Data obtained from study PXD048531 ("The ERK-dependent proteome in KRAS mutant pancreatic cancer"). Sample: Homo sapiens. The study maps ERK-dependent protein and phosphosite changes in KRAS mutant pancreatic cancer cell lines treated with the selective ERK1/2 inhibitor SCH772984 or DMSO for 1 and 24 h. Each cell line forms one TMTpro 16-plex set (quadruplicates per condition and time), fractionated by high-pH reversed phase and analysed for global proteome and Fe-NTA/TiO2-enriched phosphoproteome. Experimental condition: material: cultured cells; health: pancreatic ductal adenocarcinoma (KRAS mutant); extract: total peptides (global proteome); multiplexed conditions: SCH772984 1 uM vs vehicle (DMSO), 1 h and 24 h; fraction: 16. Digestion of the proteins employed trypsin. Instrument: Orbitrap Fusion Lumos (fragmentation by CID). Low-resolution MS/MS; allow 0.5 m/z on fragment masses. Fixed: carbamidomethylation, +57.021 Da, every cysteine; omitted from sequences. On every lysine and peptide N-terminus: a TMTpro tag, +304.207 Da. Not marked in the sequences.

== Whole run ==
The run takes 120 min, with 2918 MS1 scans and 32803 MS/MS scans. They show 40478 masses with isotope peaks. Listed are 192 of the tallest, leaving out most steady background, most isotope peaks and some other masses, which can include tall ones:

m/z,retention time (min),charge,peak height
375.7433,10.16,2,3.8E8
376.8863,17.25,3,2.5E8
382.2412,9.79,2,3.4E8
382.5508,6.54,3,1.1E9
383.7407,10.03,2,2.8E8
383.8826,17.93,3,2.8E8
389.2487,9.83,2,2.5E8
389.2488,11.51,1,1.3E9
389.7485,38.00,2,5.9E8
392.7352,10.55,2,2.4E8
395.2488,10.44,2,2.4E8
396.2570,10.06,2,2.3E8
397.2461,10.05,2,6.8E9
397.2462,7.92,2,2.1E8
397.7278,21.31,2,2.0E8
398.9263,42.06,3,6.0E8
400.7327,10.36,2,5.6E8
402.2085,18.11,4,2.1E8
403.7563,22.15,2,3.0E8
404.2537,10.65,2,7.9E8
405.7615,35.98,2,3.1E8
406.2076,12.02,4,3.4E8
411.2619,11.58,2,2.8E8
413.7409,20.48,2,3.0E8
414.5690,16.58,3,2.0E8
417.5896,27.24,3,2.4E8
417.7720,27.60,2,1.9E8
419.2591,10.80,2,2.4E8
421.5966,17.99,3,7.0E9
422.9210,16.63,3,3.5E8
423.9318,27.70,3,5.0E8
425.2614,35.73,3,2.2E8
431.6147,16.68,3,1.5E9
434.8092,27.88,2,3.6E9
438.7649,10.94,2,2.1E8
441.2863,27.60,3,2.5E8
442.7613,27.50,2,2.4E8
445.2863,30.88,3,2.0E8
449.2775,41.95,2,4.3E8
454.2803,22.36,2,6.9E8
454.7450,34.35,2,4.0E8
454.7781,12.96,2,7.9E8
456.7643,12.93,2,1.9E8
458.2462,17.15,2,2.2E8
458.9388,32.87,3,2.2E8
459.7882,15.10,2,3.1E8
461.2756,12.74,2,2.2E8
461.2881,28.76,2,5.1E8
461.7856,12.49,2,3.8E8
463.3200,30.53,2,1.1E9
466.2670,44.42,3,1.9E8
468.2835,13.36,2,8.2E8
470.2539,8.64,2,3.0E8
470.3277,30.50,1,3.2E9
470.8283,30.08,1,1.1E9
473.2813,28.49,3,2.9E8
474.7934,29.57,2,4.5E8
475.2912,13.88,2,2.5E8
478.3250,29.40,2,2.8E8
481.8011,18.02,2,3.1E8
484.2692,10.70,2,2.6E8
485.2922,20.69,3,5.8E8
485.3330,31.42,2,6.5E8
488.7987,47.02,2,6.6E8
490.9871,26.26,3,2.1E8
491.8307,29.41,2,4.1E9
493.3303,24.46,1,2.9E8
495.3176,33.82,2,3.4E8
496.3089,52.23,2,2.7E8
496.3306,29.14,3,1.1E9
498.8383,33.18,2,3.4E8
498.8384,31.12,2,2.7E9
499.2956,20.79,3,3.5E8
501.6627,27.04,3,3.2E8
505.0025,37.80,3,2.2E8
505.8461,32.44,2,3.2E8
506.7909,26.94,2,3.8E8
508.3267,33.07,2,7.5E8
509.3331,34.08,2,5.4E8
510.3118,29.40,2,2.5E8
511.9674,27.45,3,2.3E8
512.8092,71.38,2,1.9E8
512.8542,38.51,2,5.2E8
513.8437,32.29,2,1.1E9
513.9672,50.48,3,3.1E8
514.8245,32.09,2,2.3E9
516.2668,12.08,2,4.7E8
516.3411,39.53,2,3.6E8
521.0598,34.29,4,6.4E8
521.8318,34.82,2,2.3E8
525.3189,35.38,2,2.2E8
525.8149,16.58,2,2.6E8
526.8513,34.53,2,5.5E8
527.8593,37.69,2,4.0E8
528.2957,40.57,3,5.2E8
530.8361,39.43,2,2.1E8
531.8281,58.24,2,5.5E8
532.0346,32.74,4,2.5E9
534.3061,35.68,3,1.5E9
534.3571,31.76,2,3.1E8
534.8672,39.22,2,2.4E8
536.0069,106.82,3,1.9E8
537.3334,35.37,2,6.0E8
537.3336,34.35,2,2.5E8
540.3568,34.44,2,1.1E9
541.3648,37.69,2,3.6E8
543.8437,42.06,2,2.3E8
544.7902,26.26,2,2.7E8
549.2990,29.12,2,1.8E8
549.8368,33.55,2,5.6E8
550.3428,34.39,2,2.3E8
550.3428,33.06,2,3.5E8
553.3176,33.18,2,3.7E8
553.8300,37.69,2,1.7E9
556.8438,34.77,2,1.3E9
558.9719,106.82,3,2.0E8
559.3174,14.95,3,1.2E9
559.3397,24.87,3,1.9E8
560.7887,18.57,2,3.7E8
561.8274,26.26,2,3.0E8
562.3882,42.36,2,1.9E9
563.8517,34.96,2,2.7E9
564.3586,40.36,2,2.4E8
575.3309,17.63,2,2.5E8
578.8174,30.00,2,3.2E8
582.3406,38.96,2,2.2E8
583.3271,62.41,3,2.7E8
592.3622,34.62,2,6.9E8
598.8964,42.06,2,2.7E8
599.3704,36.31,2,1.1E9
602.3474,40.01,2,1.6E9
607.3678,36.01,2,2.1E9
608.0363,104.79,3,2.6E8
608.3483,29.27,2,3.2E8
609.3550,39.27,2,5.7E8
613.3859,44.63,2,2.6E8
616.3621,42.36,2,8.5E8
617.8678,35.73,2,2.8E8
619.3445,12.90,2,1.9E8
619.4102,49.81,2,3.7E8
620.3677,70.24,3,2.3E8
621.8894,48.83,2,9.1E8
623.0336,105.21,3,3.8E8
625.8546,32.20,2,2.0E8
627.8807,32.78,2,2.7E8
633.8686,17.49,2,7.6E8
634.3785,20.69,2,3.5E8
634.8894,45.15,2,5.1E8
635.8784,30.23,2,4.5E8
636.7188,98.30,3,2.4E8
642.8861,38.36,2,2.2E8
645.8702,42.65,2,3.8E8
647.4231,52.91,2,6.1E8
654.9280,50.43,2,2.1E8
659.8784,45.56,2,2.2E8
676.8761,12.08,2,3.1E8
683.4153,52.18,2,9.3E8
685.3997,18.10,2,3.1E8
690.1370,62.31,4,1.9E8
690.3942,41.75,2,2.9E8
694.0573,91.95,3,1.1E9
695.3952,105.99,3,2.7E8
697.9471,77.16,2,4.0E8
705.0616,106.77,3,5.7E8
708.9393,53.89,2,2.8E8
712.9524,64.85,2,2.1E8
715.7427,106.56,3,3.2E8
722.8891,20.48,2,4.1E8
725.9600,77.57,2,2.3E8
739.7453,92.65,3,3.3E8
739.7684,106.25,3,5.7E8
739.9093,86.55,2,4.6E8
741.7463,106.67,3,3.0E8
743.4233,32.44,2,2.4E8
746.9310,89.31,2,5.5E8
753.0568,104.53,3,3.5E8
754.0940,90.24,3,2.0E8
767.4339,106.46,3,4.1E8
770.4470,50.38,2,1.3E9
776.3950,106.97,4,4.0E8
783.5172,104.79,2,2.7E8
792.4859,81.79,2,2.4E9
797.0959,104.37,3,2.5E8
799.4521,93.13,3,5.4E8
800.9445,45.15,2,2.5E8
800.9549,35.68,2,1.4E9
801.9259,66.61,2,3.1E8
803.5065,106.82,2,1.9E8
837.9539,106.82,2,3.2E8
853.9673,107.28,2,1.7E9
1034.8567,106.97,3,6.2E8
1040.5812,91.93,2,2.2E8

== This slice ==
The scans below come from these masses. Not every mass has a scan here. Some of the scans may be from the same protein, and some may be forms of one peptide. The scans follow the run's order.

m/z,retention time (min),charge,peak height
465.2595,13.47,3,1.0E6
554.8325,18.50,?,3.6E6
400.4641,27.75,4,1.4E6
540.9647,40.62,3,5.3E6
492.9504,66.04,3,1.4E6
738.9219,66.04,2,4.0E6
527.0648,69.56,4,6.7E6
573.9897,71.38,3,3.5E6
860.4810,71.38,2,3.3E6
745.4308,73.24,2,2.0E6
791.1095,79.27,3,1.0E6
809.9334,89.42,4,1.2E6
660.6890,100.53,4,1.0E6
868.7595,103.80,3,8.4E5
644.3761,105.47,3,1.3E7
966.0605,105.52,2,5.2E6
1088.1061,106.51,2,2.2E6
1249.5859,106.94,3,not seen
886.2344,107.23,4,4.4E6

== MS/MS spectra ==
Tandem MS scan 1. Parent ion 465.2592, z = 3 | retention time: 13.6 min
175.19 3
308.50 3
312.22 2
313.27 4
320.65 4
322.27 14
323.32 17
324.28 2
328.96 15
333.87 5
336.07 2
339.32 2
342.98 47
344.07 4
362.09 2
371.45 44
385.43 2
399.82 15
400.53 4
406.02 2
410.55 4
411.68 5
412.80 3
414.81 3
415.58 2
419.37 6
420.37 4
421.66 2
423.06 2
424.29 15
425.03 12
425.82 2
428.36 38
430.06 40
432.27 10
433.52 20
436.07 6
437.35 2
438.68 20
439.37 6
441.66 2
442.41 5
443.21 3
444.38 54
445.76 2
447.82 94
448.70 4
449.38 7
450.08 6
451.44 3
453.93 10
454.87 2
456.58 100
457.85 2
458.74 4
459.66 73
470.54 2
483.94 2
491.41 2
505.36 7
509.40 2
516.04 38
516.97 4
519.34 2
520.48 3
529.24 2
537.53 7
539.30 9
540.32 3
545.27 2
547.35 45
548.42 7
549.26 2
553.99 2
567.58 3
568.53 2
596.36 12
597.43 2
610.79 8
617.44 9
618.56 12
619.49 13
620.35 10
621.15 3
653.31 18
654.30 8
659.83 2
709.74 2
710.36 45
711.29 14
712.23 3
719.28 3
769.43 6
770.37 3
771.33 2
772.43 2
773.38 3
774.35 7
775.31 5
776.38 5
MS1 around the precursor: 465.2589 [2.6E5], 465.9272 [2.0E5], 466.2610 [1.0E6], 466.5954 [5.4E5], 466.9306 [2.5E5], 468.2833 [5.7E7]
Rank 1: GGQHGGGPGPLR [0.99]
Protein: Zinc finger protein ZXDC (ZXDC, Q2QGD7)
Identified fragments: parent-H2O 3+ = 459.66 | b(4) 2+ = 342.98 | b(3) = 547.35 | y(8) = 710.36 | b(5) 2+ = 371.45 | b(7) 2+ = 428.36 | y(7) = 653.31 | y(9) 2+ or y(4)-H2O = 424.29 | b(6) 2+ = 399.82 | y(8) 13C = 711.29 | y(6) = 596.36 | y(5) = 539.30 | y(7) 13C = 654.30 | b(3) 13C = 548.42 | y(4) = 442.41 | y(1) = 175.19 | y(5) 13C = 540.32 | y(6) 13C = 597.43

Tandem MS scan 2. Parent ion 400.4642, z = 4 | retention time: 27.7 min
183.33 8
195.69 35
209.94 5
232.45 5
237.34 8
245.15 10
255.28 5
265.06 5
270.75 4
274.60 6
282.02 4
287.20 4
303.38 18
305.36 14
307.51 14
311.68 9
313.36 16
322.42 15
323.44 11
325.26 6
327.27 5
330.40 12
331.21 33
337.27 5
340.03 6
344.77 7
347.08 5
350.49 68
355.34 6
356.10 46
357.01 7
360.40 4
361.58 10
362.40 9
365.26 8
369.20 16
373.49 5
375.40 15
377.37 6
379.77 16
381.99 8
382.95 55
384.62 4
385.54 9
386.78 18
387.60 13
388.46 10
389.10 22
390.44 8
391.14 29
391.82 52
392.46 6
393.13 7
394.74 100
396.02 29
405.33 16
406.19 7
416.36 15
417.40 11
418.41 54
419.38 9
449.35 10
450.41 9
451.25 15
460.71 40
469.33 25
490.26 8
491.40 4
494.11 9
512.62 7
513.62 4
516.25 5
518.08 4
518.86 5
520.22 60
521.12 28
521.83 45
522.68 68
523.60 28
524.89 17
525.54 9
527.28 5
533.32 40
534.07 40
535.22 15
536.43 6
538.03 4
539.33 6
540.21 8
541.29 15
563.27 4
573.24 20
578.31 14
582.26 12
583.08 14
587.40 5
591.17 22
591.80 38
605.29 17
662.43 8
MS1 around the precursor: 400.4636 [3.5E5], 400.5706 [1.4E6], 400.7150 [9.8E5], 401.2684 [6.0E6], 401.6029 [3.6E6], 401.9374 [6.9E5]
Rank 1: IDEQVHNHFR [0.90]
Protein: TBC1 domain family member 22B (TBC1D22B, Q9NU19)
Identified fragments: y(9) 3+ = 394.74 | b(1) = 418.41 | b(2) = 533.32 | y(8) 2+ = 534.07 | y(7) 2+ = 469.33 | y(4) = 573.24 | y(6) 2+ = 405.33 | b(1) 13C = 419.38 | b(3) = 662.43

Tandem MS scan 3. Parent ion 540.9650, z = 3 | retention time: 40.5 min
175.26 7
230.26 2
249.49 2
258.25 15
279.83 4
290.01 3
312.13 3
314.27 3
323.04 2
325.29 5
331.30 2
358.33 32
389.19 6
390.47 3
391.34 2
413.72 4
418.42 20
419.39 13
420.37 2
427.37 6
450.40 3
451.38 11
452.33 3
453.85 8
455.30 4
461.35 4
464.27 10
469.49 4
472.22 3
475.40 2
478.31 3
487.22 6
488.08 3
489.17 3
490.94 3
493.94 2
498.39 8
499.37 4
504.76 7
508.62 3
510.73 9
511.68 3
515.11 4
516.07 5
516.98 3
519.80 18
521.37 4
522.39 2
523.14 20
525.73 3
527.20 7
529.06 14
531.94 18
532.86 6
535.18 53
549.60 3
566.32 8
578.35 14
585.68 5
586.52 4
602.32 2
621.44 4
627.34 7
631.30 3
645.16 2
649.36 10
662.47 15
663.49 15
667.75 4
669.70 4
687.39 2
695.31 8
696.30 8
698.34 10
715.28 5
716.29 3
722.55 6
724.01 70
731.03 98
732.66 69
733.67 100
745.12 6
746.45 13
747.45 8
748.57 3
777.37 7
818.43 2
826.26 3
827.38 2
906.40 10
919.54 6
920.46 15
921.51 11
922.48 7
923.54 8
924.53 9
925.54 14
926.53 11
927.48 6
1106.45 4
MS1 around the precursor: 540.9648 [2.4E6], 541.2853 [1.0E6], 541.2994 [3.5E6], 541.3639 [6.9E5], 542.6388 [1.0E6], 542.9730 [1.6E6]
Rank 1: LCAQEAEALRR [0.99]
Protein: Synemin (SYNM, O15061)
Identified fragments: b(10) 2+ = 724.01 | parent-H2O 3+ = 535.18 | y(6) 2+ = 358.33 | b(1) = 418.42 | y(4) 2+ = 258.25 | b(2) = 578.35 | b(3) = 649.36 | b(5) = 906.40 | y(6)-NH3 = 698.34 | y(4)-NH3 = 498.39 | y(1) = 175.26 | b(4) = 777.37 | b(7) = 1106.45 | y(4)-NH3 13C = 499.37 | y(2) = 331.30

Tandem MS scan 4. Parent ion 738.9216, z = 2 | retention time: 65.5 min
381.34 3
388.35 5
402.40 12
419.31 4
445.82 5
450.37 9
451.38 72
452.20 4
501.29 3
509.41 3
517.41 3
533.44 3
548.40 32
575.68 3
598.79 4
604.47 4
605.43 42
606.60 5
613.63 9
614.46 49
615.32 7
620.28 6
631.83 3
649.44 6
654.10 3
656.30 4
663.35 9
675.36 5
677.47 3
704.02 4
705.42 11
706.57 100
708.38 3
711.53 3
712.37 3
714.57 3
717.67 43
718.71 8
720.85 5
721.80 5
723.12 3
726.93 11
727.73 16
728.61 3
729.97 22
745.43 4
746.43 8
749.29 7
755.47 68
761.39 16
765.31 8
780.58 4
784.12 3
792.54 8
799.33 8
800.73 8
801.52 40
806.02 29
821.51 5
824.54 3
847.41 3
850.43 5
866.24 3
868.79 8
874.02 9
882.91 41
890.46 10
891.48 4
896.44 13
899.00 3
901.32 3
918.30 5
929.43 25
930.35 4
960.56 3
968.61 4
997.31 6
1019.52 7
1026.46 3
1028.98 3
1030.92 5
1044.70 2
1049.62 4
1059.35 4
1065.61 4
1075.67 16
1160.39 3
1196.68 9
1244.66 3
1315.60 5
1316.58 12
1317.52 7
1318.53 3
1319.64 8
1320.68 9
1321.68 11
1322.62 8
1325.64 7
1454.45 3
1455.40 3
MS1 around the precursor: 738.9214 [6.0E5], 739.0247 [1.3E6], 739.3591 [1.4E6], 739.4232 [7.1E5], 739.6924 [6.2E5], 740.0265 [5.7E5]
Rank 1: GFFGSEPK [0.90]
Protein: Transmembrane protein adipocyte-associated 1 (TPRA1, Q86W33)
Identified fragments: y(1) = 451.38 | y(2) = 548.40 | b(6) = 929.43 | parent-H2O 2+ = 729.97 | y(5)-H2O 2+ = 402.40 | y(4)-H2O = 746.43 | y(5) = 821.51 | b(6) 13C = 930.35 | b(3) = 656.30 | y(1) 13C = 452.20 | y(6) = 968.61 | b(7) = 1026.46 | b(2) = 509.41 | y(3) = 677.47

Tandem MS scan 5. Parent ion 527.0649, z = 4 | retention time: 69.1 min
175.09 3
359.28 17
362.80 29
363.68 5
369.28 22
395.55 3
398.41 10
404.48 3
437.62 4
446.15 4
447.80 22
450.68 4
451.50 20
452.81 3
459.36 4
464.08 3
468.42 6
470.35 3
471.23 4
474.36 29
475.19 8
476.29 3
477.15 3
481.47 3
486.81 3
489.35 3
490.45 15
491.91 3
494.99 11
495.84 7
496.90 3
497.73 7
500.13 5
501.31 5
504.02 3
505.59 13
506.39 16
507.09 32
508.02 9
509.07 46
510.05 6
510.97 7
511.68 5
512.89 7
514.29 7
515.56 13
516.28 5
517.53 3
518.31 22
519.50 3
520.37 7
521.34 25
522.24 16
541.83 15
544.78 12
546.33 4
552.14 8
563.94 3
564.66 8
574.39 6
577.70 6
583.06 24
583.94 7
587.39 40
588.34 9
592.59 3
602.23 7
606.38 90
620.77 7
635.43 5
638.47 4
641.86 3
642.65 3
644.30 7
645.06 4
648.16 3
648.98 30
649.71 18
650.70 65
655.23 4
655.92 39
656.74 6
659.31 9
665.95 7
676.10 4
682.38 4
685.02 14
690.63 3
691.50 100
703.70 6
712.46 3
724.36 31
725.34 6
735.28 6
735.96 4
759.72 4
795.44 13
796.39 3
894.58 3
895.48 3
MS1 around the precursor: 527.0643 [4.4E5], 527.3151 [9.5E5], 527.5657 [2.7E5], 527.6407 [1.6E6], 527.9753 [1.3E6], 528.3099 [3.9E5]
Rank 1: KPTFEVAHLDLAR [0.99]
Protein: Antiviral innate immune response effector IFIT1 (IFIT1, P09914)
Identified fragments: b(7) 2+ = 691.50 | b(5) 2+ = 606.38 | y(5) = 587.39 | b(6) 2+ = 655.92 | b(8) 3+ = 507.09 | y(6) = 724.36 | y(4) = 474.36 | y(6) 2+ = 362.80 | y(8) 2+ = 447.80 | b(1) 2+ = 369.28 | y(3) = 359.28 | b(4) 2+ = 541.83 | y(12) 2+ = 685.02 | y(7) = 795.44 | y(7) 2+ = 398.41 | y(5) 13C = 588.34 | y(4) 13C = 475.19 | y(6) 13C = 725.34 | y(7) 13C = 796.39 | y(8) = 894.58 | y(1) = 175.09

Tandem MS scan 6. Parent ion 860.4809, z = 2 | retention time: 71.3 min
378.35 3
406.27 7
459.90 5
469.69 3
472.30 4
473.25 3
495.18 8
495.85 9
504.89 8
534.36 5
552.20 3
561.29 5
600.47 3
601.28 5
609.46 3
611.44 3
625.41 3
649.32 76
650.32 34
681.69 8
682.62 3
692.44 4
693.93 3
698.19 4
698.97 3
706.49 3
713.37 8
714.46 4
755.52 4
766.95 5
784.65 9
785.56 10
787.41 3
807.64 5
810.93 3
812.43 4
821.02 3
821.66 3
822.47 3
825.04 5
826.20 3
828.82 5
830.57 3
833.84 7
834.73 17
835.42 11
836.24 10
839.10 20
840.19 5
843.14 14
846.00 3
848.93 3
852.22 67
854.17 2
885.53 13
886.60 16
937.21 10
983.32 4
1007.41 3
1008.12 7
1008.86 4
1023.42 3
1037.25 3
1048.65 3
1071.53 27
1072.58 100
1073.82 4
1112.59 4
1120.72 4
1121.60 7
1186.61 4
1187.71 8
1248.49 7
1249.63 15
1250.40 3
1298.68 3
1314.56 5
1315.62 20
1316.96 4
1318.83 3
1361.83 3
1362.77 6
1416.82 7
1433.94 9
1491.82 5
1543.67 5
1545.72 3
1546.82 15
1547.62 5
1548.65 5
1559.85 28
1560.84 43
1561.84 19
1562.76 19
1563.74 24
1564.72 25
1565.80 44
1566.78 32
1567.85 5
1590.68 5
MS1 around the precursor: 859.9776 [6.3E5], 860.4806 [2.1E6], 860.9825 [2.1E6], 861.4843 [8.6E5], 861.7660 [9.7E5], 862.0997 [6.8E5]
Rank 1: TQDGETALQLAIR [0.99]
Protein: Rabankyrin-5 (ANKFY1, Q9P2R3)
Identified fragments: b(3) = 649.32 | b(3) 13C = 650.32 | y(10) = 1071.53 | y(8) = 885.53 | b(5) = 835.42 | y(7) = 784.65 | y(6) = 713.37 | b(1) = 406.27 | b(9) = 1248.49 | y(12) = 1314.56 | b(2) = 534.36 | b(8) = 1120.72 | y(11) = 1186.61 | y(4) = 472.30 | y(6) 13C = 714.46 | b(7) = 1007.41 | b(12) = 1545.72 | b(4) = 706.49 | b(10) = 1361.83 | a(1) = 378.35 | y(5) = 600.47

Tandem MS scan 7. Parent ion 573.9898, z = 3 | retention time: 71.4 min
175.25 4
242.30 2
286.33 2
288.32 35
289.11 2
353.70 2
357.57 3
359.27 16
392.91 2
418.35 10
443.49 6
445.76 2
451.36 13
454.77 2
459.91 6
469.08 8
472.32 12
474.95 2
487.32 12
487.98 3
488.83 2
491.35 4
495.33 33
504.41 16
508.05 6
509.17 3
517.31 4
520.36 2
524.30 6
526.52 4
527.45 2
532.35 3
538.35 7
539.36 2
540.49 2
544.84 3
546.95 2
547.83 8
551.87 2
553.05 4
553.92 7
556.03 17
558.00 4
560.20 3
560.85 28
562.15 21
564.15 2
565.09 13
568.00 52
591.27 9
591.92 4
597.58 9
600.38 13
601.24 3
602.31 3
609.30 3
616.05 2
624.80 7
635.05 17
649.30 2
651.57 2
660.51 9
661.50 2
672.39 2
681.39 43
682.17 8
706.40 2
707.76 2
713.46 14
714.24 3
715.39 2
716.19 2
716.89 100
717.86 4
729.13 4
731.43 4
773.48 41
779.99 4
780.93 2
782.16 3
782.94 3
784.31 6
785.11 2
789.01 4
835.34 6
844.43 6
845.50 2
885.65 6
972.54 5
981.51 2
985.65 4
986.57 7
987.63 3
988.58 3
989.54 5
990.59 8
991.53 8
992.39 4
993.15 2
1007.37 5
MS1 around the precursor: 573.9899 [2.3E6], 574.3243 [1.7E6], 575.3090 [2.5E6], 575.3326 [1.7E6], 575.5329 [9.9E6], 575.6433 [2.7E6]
Same neutral mass as scan 6, at another charge and at about the same time. Recurring here: that scan's b(5), y(4), y(5), y(6) and y(8).
Rank 1: TQDGETALQLAIR [0.99]
Protein: Rabankyrin-5 (ANKFY1, Q9P2R3)
Identified fragments: b(11) 2+ = 716.89 | parent-H2O 3+ = 568.00 | b(10) 2+ = 681.39 | b(12) 2+ = 773.48 | y(2) = 288.32 | b(7)-H2O 2+ = 495.33 | b(8) 2+ = 560.85 | b(7) 2+ = 504.41 | y(3) = 359.27 | y(6) = 713.46 | y(5) = 600.38 | y(4) = 472.32 | b(5) 2+ = 418.35 | b(9) 2+ = 624.80 | y(8) = 885.65 | b(5) = 835.34 | y(1) = 175.25 | b(2)-NH3 = 517.31 | y(5) 13C = 601.24

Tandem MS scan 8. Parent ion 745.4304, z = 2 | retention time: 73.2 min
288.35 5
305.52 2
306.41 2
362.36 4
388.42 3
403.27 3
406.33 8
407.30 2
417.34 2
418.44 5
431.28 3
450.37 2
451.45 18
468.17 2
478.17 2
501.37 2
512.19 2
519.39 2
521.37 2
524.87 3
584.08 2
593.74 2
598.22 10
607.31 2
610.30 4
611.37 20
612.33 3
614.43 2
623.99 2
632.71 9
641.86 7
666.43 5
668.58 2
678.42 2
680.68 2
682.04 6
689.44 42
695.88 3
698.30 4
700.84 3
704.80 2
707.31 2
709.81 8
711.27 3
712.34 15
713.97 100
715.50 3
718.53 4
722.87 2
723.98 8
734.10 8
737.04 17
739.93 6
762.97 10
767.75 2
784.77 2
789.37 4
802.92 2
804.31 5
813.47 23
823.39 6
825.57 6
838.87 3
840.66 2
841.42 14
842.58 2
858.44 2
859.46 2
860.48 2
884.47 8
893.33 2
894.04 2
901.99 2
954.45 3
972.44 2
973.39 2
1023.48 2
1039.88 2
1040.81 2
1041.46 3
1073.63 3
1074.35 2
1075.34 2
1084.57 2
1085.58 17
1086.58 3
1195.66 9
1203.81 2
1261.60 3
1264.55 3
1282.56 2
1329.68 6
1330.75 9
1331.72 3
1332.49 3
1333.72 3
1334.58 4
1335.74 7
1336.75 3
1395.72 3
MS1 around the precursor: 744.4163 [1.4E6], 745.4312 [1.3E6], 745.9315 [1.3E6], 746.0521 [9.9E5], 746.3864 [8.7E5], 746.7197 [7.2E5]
Rank 1: TPENLITEIR [0.55]
Protein: HAUS augmin-like complex subunit 6 (HAUS6, Q7Z4H7), if the peptide is right
Identified fragments: b(5)-H2O or y(7)-NH3 = 841.42 | b(1) = 406.33 | y(2) = 288.35 | a(4) = 718.53 | b(7) = 1073.63 | b(6)-H2O = 954.45 | y(9) = 1084.57 | b(6) = 972.44 | y(7) = 858.44 | b(1) 13C = 407.30 | b(6) 13C = 973.39

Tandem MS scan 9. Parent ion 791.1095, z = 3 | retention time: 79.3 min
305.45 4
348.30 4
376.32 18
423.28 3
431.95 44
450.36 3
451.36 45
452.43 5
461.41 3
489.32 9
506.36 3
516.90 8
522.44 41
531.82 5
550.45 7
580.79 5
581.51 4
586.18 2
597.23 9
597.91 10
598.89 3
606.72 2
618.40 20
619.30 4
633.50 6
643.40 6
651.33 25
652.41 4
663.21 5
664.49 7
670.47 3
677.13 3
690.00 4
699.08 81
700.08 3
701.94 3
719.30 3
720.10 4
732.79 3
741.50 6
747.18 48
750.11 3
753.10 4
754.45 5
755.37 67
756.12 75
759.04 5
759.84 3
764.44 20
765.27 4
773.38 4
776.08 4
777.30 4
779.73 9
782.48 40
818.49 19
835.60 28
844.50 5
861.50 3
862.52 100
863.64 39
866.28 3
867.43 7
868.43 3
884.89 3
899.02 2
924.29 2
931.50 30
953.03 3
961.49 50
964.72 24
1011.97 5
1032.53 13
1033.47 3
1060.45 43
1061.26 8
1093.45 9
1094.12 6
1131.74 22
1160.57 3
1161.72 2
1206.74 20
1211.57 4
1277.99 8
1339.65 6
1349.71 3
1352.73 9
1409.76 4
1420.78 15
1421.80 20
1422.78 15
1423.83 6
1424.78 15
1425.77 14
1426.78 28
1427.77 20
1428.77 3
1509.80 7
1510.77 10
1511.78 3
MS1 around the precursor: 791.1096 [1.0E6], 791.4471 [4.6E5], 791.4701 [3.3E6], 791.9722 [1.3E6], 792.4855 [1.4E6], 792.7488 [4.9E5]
Rank 1: TCTSLGSSIQGLPTNVK [0.99]
Protein: Perilipin-3 (PLIN3, O60664)
Identified fragments: y(5) = 862.52 | b(11) 2+ = 699.08 | b(12) 2+ = 755.37 | b(16) 2+ = 961.49 | y(1) = 451.36 | y(5) 2+ = 431.95 | y(5) 13C = 863.64 | y(7) = 1032.53 | b(9)-H2O 2+ = 597.23 | b(12) = 1509.80 | b(5) = 867.43 | y(2) = 550.45 | y(3) = 664.49 | b(10) = 1339.65 | b(4) = 754.45 | y(1) 13C = 452.43 | b(9) = 1211.57 | y(12) 2+ = 753.10 | y(8) = 1160.57 | y(7) 13C = 1033.47 | b(5) 13C = 868.43 | b(10) 2+ = 670.47 | y(8) 13C = 1161.72

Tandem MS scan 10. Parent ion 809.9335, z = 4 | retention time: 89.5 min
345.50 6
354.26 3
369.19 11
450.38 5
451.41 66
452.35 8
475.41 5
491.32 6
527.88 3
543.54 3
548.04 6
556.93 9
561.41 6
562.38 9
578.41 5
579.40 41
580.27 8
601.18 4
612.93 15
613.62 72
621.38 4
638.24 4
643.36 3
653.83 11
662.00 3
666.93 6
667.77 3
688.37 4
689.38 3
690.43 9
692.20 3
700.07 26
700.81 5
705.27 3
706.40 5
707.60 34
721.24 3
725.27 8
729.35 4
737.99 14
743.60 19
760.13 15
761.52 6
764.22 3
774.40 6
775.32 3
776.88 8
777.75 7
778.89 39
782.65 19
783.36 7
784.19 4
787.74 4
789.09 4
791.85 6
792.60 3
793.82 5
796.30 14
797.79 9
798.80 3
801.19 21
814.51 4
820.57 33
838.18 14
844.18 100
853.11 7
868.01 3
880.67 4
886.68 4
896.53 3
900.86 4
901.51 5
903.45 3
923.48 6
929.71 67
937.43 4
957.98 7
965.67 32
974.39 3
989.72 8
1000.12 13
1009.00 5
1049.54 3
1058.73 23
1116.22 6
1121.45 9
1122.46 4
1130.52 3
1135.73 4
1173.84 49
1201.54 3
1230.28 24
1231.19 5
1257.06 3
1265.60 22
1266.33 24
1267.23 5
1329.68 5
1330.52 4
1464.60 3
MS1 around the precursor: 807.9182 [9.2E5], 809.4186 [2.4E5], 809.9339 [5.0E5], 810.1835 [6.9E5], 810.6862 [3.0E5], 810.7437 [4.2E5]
Rank 1: KPDYLPYAEDESVDDLAQQK [0.99]
Protein: U4/U6.U5 tri-snRNP-associated protein 1 (SART1, O43290)
Identified fragments: b(5) 2+ = 613.62 | y(1) = 451.41 | b(15) 2+ = 1173.84 | y(2) = 579.40 | y(4) or b(8) 2+ = 778.89 | y(3) = 707.60 | b(11) 2+ = 965.67 | b(16) 2+ = 1230.28 | b(13) 2+ = 1058.73 | b(17) 2+ = 1265.60 | b(7) 2+ = 743.60 | b(12)-H2O 2+ = 1000.12 | b(4) 2+ = 556.93 | y(3)-NH3 = 690.43 | y(2)-NH3 = 562.38 | y(1) 13C = 452.35 | y(6)-NH3 = 989.72 | y(11) 2+ = 776.88 | y(2) 13C = 580.27 | b(14) 2+ = 1116.22

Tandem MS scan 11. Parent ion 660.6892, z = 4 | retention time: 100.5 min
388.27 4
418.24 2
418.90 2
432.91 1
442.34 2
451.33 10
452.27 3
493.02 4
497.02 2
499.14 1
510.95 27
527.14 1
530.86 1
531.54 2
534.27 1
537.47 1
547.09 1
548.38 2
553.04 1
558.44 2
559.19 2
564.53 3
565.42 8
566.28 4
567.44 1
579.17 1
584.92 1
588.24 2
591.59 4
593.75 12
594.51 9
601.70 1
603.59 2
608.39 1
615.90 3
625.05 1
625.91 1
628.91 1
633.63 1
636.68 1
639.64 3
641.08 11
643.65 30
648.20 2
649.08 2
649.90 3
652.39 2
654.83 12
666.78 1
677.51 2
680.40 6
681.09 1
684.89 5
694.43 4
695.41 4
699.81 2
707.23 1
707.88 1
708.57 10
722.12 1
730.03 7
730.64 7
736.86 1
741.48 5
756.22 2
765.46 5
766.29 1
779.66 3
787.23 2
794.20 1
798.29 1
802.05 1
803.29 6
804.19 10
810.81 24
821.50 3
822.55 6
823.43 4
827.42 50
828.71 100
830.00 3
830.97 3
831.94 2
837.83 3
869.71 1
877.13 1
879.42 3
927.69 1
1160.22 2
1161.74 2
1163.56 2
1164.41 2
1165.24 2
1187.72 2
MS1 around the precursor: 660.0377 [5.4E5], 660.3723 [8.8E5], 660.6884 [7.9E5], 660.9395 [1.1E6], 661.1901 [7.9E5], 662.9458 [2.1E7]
Rank 1: LGLKPLEVNAIKK [0.99]
Protein: U4/U6.U5 tri-snRNP-associated protein 1 (SART1, O43290)
Identified fragments: b(4) 2+ = 510.95 | y(9) 2+ = 810.81 | y(6) 2+ = 641.08 | y(1) = 451.33 | b(8) 2+ = 730.03 | b(10) 2+ = 822.55 | b(7) 2+ = 680.40 | y(1) 13C = 452.27 | b(6) 2+ = 615.90 | b(9) 2+ = 787.23

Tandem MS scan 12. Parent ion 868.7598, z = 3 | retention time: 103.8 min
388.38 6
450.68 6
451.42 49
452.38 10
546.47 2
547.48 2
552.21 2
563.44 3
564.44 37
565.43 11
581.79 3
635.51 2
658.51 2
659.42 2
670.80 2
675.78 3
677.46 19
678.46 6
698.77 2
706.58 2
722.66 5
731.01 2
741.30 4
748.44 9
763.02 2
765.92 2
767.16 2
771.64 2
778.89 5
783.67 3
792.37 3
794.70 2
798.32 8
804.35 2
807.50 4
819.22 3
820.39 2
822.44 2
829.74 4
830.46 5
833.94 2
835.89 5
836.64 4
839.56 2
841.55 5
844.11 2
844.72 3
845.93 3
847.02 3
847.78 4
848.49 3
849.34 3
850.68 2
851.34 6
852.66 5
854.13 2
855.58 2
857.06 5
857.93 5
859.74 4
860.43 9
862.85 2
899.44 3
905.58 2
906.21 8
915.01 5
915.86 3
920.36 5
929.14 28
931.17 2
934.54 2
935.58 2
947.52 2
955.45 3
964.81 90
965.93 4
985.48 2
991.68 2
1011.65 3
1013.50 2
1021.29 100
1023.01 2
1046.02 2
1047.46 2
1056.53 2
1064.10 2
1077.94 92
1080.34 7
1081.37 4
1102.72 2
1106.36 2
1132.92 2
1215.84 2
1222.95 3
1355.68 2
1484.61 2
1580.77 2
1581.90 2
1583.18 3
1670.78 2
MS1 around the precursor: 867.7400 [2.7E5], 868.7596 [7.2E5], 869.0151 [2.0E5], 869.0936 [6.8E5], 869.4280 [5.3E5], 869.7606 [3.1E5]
Rank 1: M(+15.99)ECPEIDCEEGWALLK [0.99]
Protein: Antiviral innate immune response effector IFIT1 (IFIT1, P09914)
Identified fragments: b(14) 2+ = 1021.29 | b(15) 2+ = 1077.94 | b(13) 2+ = 964.81 | y(1) = 451.42 | y(2) = 564.44 | b(12) 2+ = 929.14 | y(3) = 677.46 | y(2) 13C = 565.43 | y(4) = 748.44 | b(11) 2+ = 835.89 | b(10) 2+ = 807.50 | b(3) = 741.30 | b(11) = 1670.78 | y(7)-H2O = 1102.72 | b(8) = 1355.68 | b(9) = 1484.61

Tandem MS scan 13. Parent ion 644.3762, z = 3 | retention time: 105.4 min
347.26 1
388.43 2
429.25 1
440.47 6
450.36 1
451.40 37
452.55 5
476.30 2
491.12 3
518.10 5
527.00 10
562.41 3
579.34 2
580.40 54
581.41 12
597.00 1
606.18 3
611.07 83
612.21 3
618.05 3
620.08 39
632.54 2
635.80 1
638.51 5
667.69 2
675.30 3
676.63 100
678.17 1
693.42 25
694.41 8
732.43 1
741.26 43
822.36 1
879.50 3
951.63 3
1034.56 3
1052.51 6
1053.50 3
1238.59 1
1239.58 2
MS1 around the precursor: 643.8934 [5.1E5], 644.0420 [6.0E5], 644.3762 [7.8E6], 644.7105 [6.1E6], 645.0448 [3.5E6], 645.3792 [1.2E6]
Rank 1: YLLQETWLEK [0.99]
Protein: ERO1-like protein alpha (ERO1A, Q96HE7)
Identified fragments: b(8) 2+ = 676.63 | b(7)-H2O 2+ = 611.07 | y(2) = 580.40 | b(9) 2+ = 741.26 | b(7) 2+ = 620.08 | y(1) = 451.40 | y(3) = 693.42 | b(6) 2+ = 527.00 | b(6) = 1052.51 | parent-H2O 3+ = 638.51 | y(1) 13C = 452.55 | y(2)-H2O = 562.41 | y(5) 2+ = 491.12 | b(6) 13C = 1053.50 | y(4) = 879.50 | b(5) = 951.63 | b(6)-H2O = 1034.56 | b(7) = 1238.59

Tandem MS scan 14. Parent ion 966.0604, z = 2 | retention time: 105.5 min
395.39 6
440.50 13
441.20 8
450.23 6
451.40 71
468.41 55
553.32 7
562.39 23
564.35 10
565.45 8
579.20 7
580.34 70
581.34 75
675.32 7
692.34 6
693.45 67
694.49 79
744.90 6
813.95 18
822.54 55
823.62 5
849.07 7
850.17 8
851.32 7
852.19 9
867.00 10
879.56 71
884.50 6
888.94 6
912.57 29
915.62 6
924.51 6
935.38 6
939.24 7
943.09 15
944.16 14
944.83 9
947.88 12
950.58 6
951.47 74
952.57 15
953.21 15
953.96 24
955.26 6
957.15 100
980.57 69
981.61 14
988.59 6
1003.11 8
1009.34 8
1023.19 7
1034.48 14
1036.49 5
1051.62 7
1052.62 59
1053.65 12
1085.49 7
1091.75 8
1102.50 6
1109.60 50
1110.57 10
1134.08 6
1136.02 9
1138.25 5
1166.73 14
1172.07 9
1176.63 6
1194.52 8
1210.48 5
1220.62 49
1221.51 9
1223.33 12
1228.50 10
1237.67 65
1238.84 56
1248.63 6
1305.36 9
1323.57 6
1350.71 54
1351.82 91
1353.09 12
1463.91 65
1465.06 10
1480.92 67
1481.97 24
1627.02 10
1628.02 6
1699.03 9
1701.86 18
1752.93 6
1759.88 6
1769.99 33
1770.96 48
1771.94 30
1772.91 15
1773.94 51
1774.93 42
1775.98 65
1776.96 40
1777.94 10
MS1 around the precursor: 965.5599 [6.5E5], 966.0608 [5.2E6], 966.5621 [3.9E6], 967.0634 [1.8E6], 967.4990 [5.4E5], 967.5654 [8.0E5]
Same neutral mass as scan 13, at another charge and at about the same time. Recurring here: scan 13's b(5), b(6), y(1), y(2), y(3) and y(4).
Rank 1: YLLQETWLEK [0.99]
Protein: ERO1-like protein alpha (ERO1A, Q96HE7)
Identified fragments: parent-H2O 2+ = 957.15 | b(8) = 1351.82 | b(3) = 694.49 | b(2) = 581.34 | b(5) = 951.47 | y(1) = 451.40 | y(4) = 879.56 | y(2) = 580.34 | y(5) = 980.57 | b(9) = 1480.92 | y(3) = 693.45 | y(7) = 1237.67 | y(9) = 1463.91 | b(6) = 1052.62 | y(7) 13C = 1238.84 | b(1) = 468.41 | b(4) = 822.54 | y(8) = 1350.71 | y(6) = 1109.60 | b(9) 13C = 1481.97 | y(2)-H2O = 562.39 | b(5) 13C = 952.57 | y(5) 13C = 981.61 | b(6) 13C = 1053.65 | y(9) 13C = 1465.06 | y(6) 13C = 1110.57 | b(2)-NH3 = 564.35 | a(2) = 553.32 | b(4) 13C = 823.62

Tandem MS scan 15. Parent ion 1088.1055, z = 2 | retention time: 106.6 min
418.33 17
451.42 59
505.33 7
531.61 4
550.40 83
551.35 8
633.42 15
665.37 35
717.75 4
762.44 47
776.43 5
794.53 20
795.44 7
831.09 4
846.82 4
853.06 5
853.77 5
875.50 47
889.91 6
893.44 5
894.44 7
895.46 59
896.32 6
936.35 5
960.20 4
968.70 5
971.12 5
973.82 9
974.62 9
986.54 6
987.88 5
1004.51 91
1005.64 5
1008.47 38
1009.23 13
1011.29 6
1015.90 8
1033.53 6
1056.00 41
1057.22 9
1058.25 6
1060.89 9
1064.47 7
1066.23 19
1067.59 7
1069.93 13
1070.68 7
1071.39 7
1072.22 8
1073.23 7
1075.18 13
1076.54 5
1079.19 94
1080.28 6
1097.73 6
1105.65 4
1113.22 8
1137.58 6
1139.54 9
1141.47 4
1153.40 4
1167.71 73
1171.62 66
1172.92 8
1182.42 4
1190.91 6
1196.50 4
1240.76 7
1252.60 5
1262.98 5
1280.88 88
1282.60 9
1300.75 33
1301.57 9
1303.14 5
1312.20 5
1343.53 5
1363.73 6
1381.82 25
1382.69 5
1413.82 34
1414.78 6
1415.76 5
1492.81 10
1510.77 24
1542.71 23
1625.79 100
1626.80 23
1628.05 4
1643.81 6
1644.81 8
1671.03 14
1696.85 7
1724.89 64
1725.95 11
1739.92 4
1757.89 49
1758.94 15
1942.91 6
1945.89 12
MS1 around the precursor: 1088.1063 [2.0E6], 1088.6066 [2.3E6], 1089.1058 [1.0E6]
Rank 1: LSQELEYLTEDVK [0.99]
Protein: Nucleoprotein TPR (TPR, P12270)
Identified fragments: b(11) = 1625.79 | parent-H2O 2+ = 1079.19 | b(6) = 1004.51 | b(8) = 1280.88 | y(2) = 550.40 | b(7) = 1167.71 | y(7) = 1171.62 | b(12) = 1724.89 | y(1) = 451.42 | y(5) = 895.46 | y(12) = 1757.89 | b(4) = 762.44 | b(5) = 875.50 | y(6) = 1008.47 | y(3) = 665.37 | y(9) = 1413.82 | y(8) = 1300.75 | b(9) = 1381.82 | b(10) = 1510.77 | b(11) 13C = 1626.80 | y(10) = 1542.71 | y(4) = 794.53 | b(1) = 418.33 | y(12) 13C = 1758.94 | b(3) = 633.42 | y(11) = 1671.03 | b(12) 13C = 1725.95 | b(10)-H2O = 1492.81 | a(7) = 1139.54 | y(8)-H2O = 1282.60 | y(8) 13C = 1301.57 | y(2) 13C = 551.35 | a(12) = 1696.85 | b(2) = 505.33 | y(4) 13C = 795.44 | b(9)-H2O = 1363.73 | y(5) 13C = 896.32 | y(9) 13C = 1414.78 | b(6)-H2O = 986.54 | b(6) 13C = 1005.64 | b(9) 13C = 1382.69 | y(4)-H2O = 776.43 | y(12)-H2O = 1739.92

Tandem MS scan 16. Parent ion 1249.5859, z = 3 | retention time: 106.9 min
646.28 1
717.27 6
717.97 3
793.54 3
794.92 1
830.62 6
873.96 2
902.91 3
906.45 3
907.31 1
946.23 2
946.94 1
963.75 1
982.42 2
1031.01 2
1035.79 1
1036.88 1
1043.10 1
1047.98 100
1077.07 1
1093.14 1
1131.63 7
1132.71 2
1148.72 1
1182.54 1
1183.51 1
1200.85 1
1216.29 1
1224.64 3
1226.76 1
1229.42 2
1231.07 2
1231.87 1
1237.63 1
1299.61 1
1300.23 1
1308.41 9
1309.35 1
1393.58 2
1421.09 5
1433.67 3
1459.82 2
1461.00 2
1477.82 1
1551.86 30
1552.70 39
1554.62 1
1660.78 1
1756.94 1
Rank 1: EVIFLGPAPACPEAWGSPEPGPAESSADMDGSGR isolated at M+1 [0.90]
Protein: Synemin (SYNM, O15061)
Identified fragments: y(26) 2+ = 1308.41 | b(8) = 1131.63 | y(17) 2+ = 830.62 | y(15) 2+ = 717.27 | y(29) 2+ = 1421.09 | b(5) = 906.45 | y(15) = 1433.67 | b(4) = 793.54 | b(8) 13C = 1132.71 | b(5) 13C = 907.31

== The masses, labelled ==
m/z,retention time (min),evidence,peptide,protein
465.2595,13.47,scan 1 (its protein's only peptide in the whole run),GGQHGGGPGPLR,ZXDC (rests on one peptide)
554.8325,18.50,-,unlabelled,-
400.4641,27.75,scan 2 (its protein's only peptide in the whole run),IDEQVHNHFR,TBC1D22B (rests on one peptide)
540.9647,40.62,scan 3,LCAQEAEALRR,SYNM
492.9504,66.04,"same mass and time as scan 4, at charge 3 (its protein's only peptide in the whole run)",GFFGSEPK,TPRA1 (rests on one peptide)
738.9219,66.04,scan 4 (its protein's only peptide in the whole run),GFFGSEPK,TPRA1 (rests on one peptide)
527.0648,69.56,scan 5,KPTFEVAHLDLAR,IFIT1
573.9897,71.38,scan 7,TQDGETALQLAIR,ANKFY1
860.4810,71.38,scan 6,TQDGETALQLAIR,ANKFY1
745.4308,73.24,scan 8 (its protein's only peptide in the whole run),TPENLITEIR (uncertain),"HAUS6, if the peptide is right (rests on one peptide)"
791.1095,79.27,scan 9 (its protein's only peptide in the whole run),TCTSLGSSIQGLPTNVK,PLIN3 (rests on one peptide)
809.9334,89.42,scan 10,KPDYLPYAEDESVDDLAQQK,SART1
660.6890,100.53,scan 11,LGLKPLEVNAIKK,SART1
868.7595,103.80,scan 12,M(+15.99)ECPEIDCEEGWALLK,IFIT1
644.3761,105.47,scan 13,YLLQETWLEK,ERO1A
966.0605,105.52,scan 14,YLLQETWLEK,ERO1A
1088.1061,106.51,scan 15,LSQELEYLTEDVK,TPR
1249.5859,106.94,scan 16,EVIFLGPAPACPEAWGSPEPGPAESSADMDGSGR isolated at M+1,SYNM
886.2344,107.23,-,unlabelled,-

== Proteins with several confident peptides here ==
- Scans 3 and 16: 2 peptides of Synemin (SYNM, O15061). These scans cover residues 229-239 and 1186-1219 of its 1565 residues.
- Scans 5 and 12: 2 peptides of Antiviral innate immune response effector IFIT1 (IFIT1, P09914). These scans cover residues 136-151 and 336-348 of its 478 residues.
- Scans 10 and 11: 2 peptides of U4/U6.U5 tri-snRNP-associated protein 1 (SART1, O43290). These scans cover residues 130-142 and 310-329 of its 800 residues.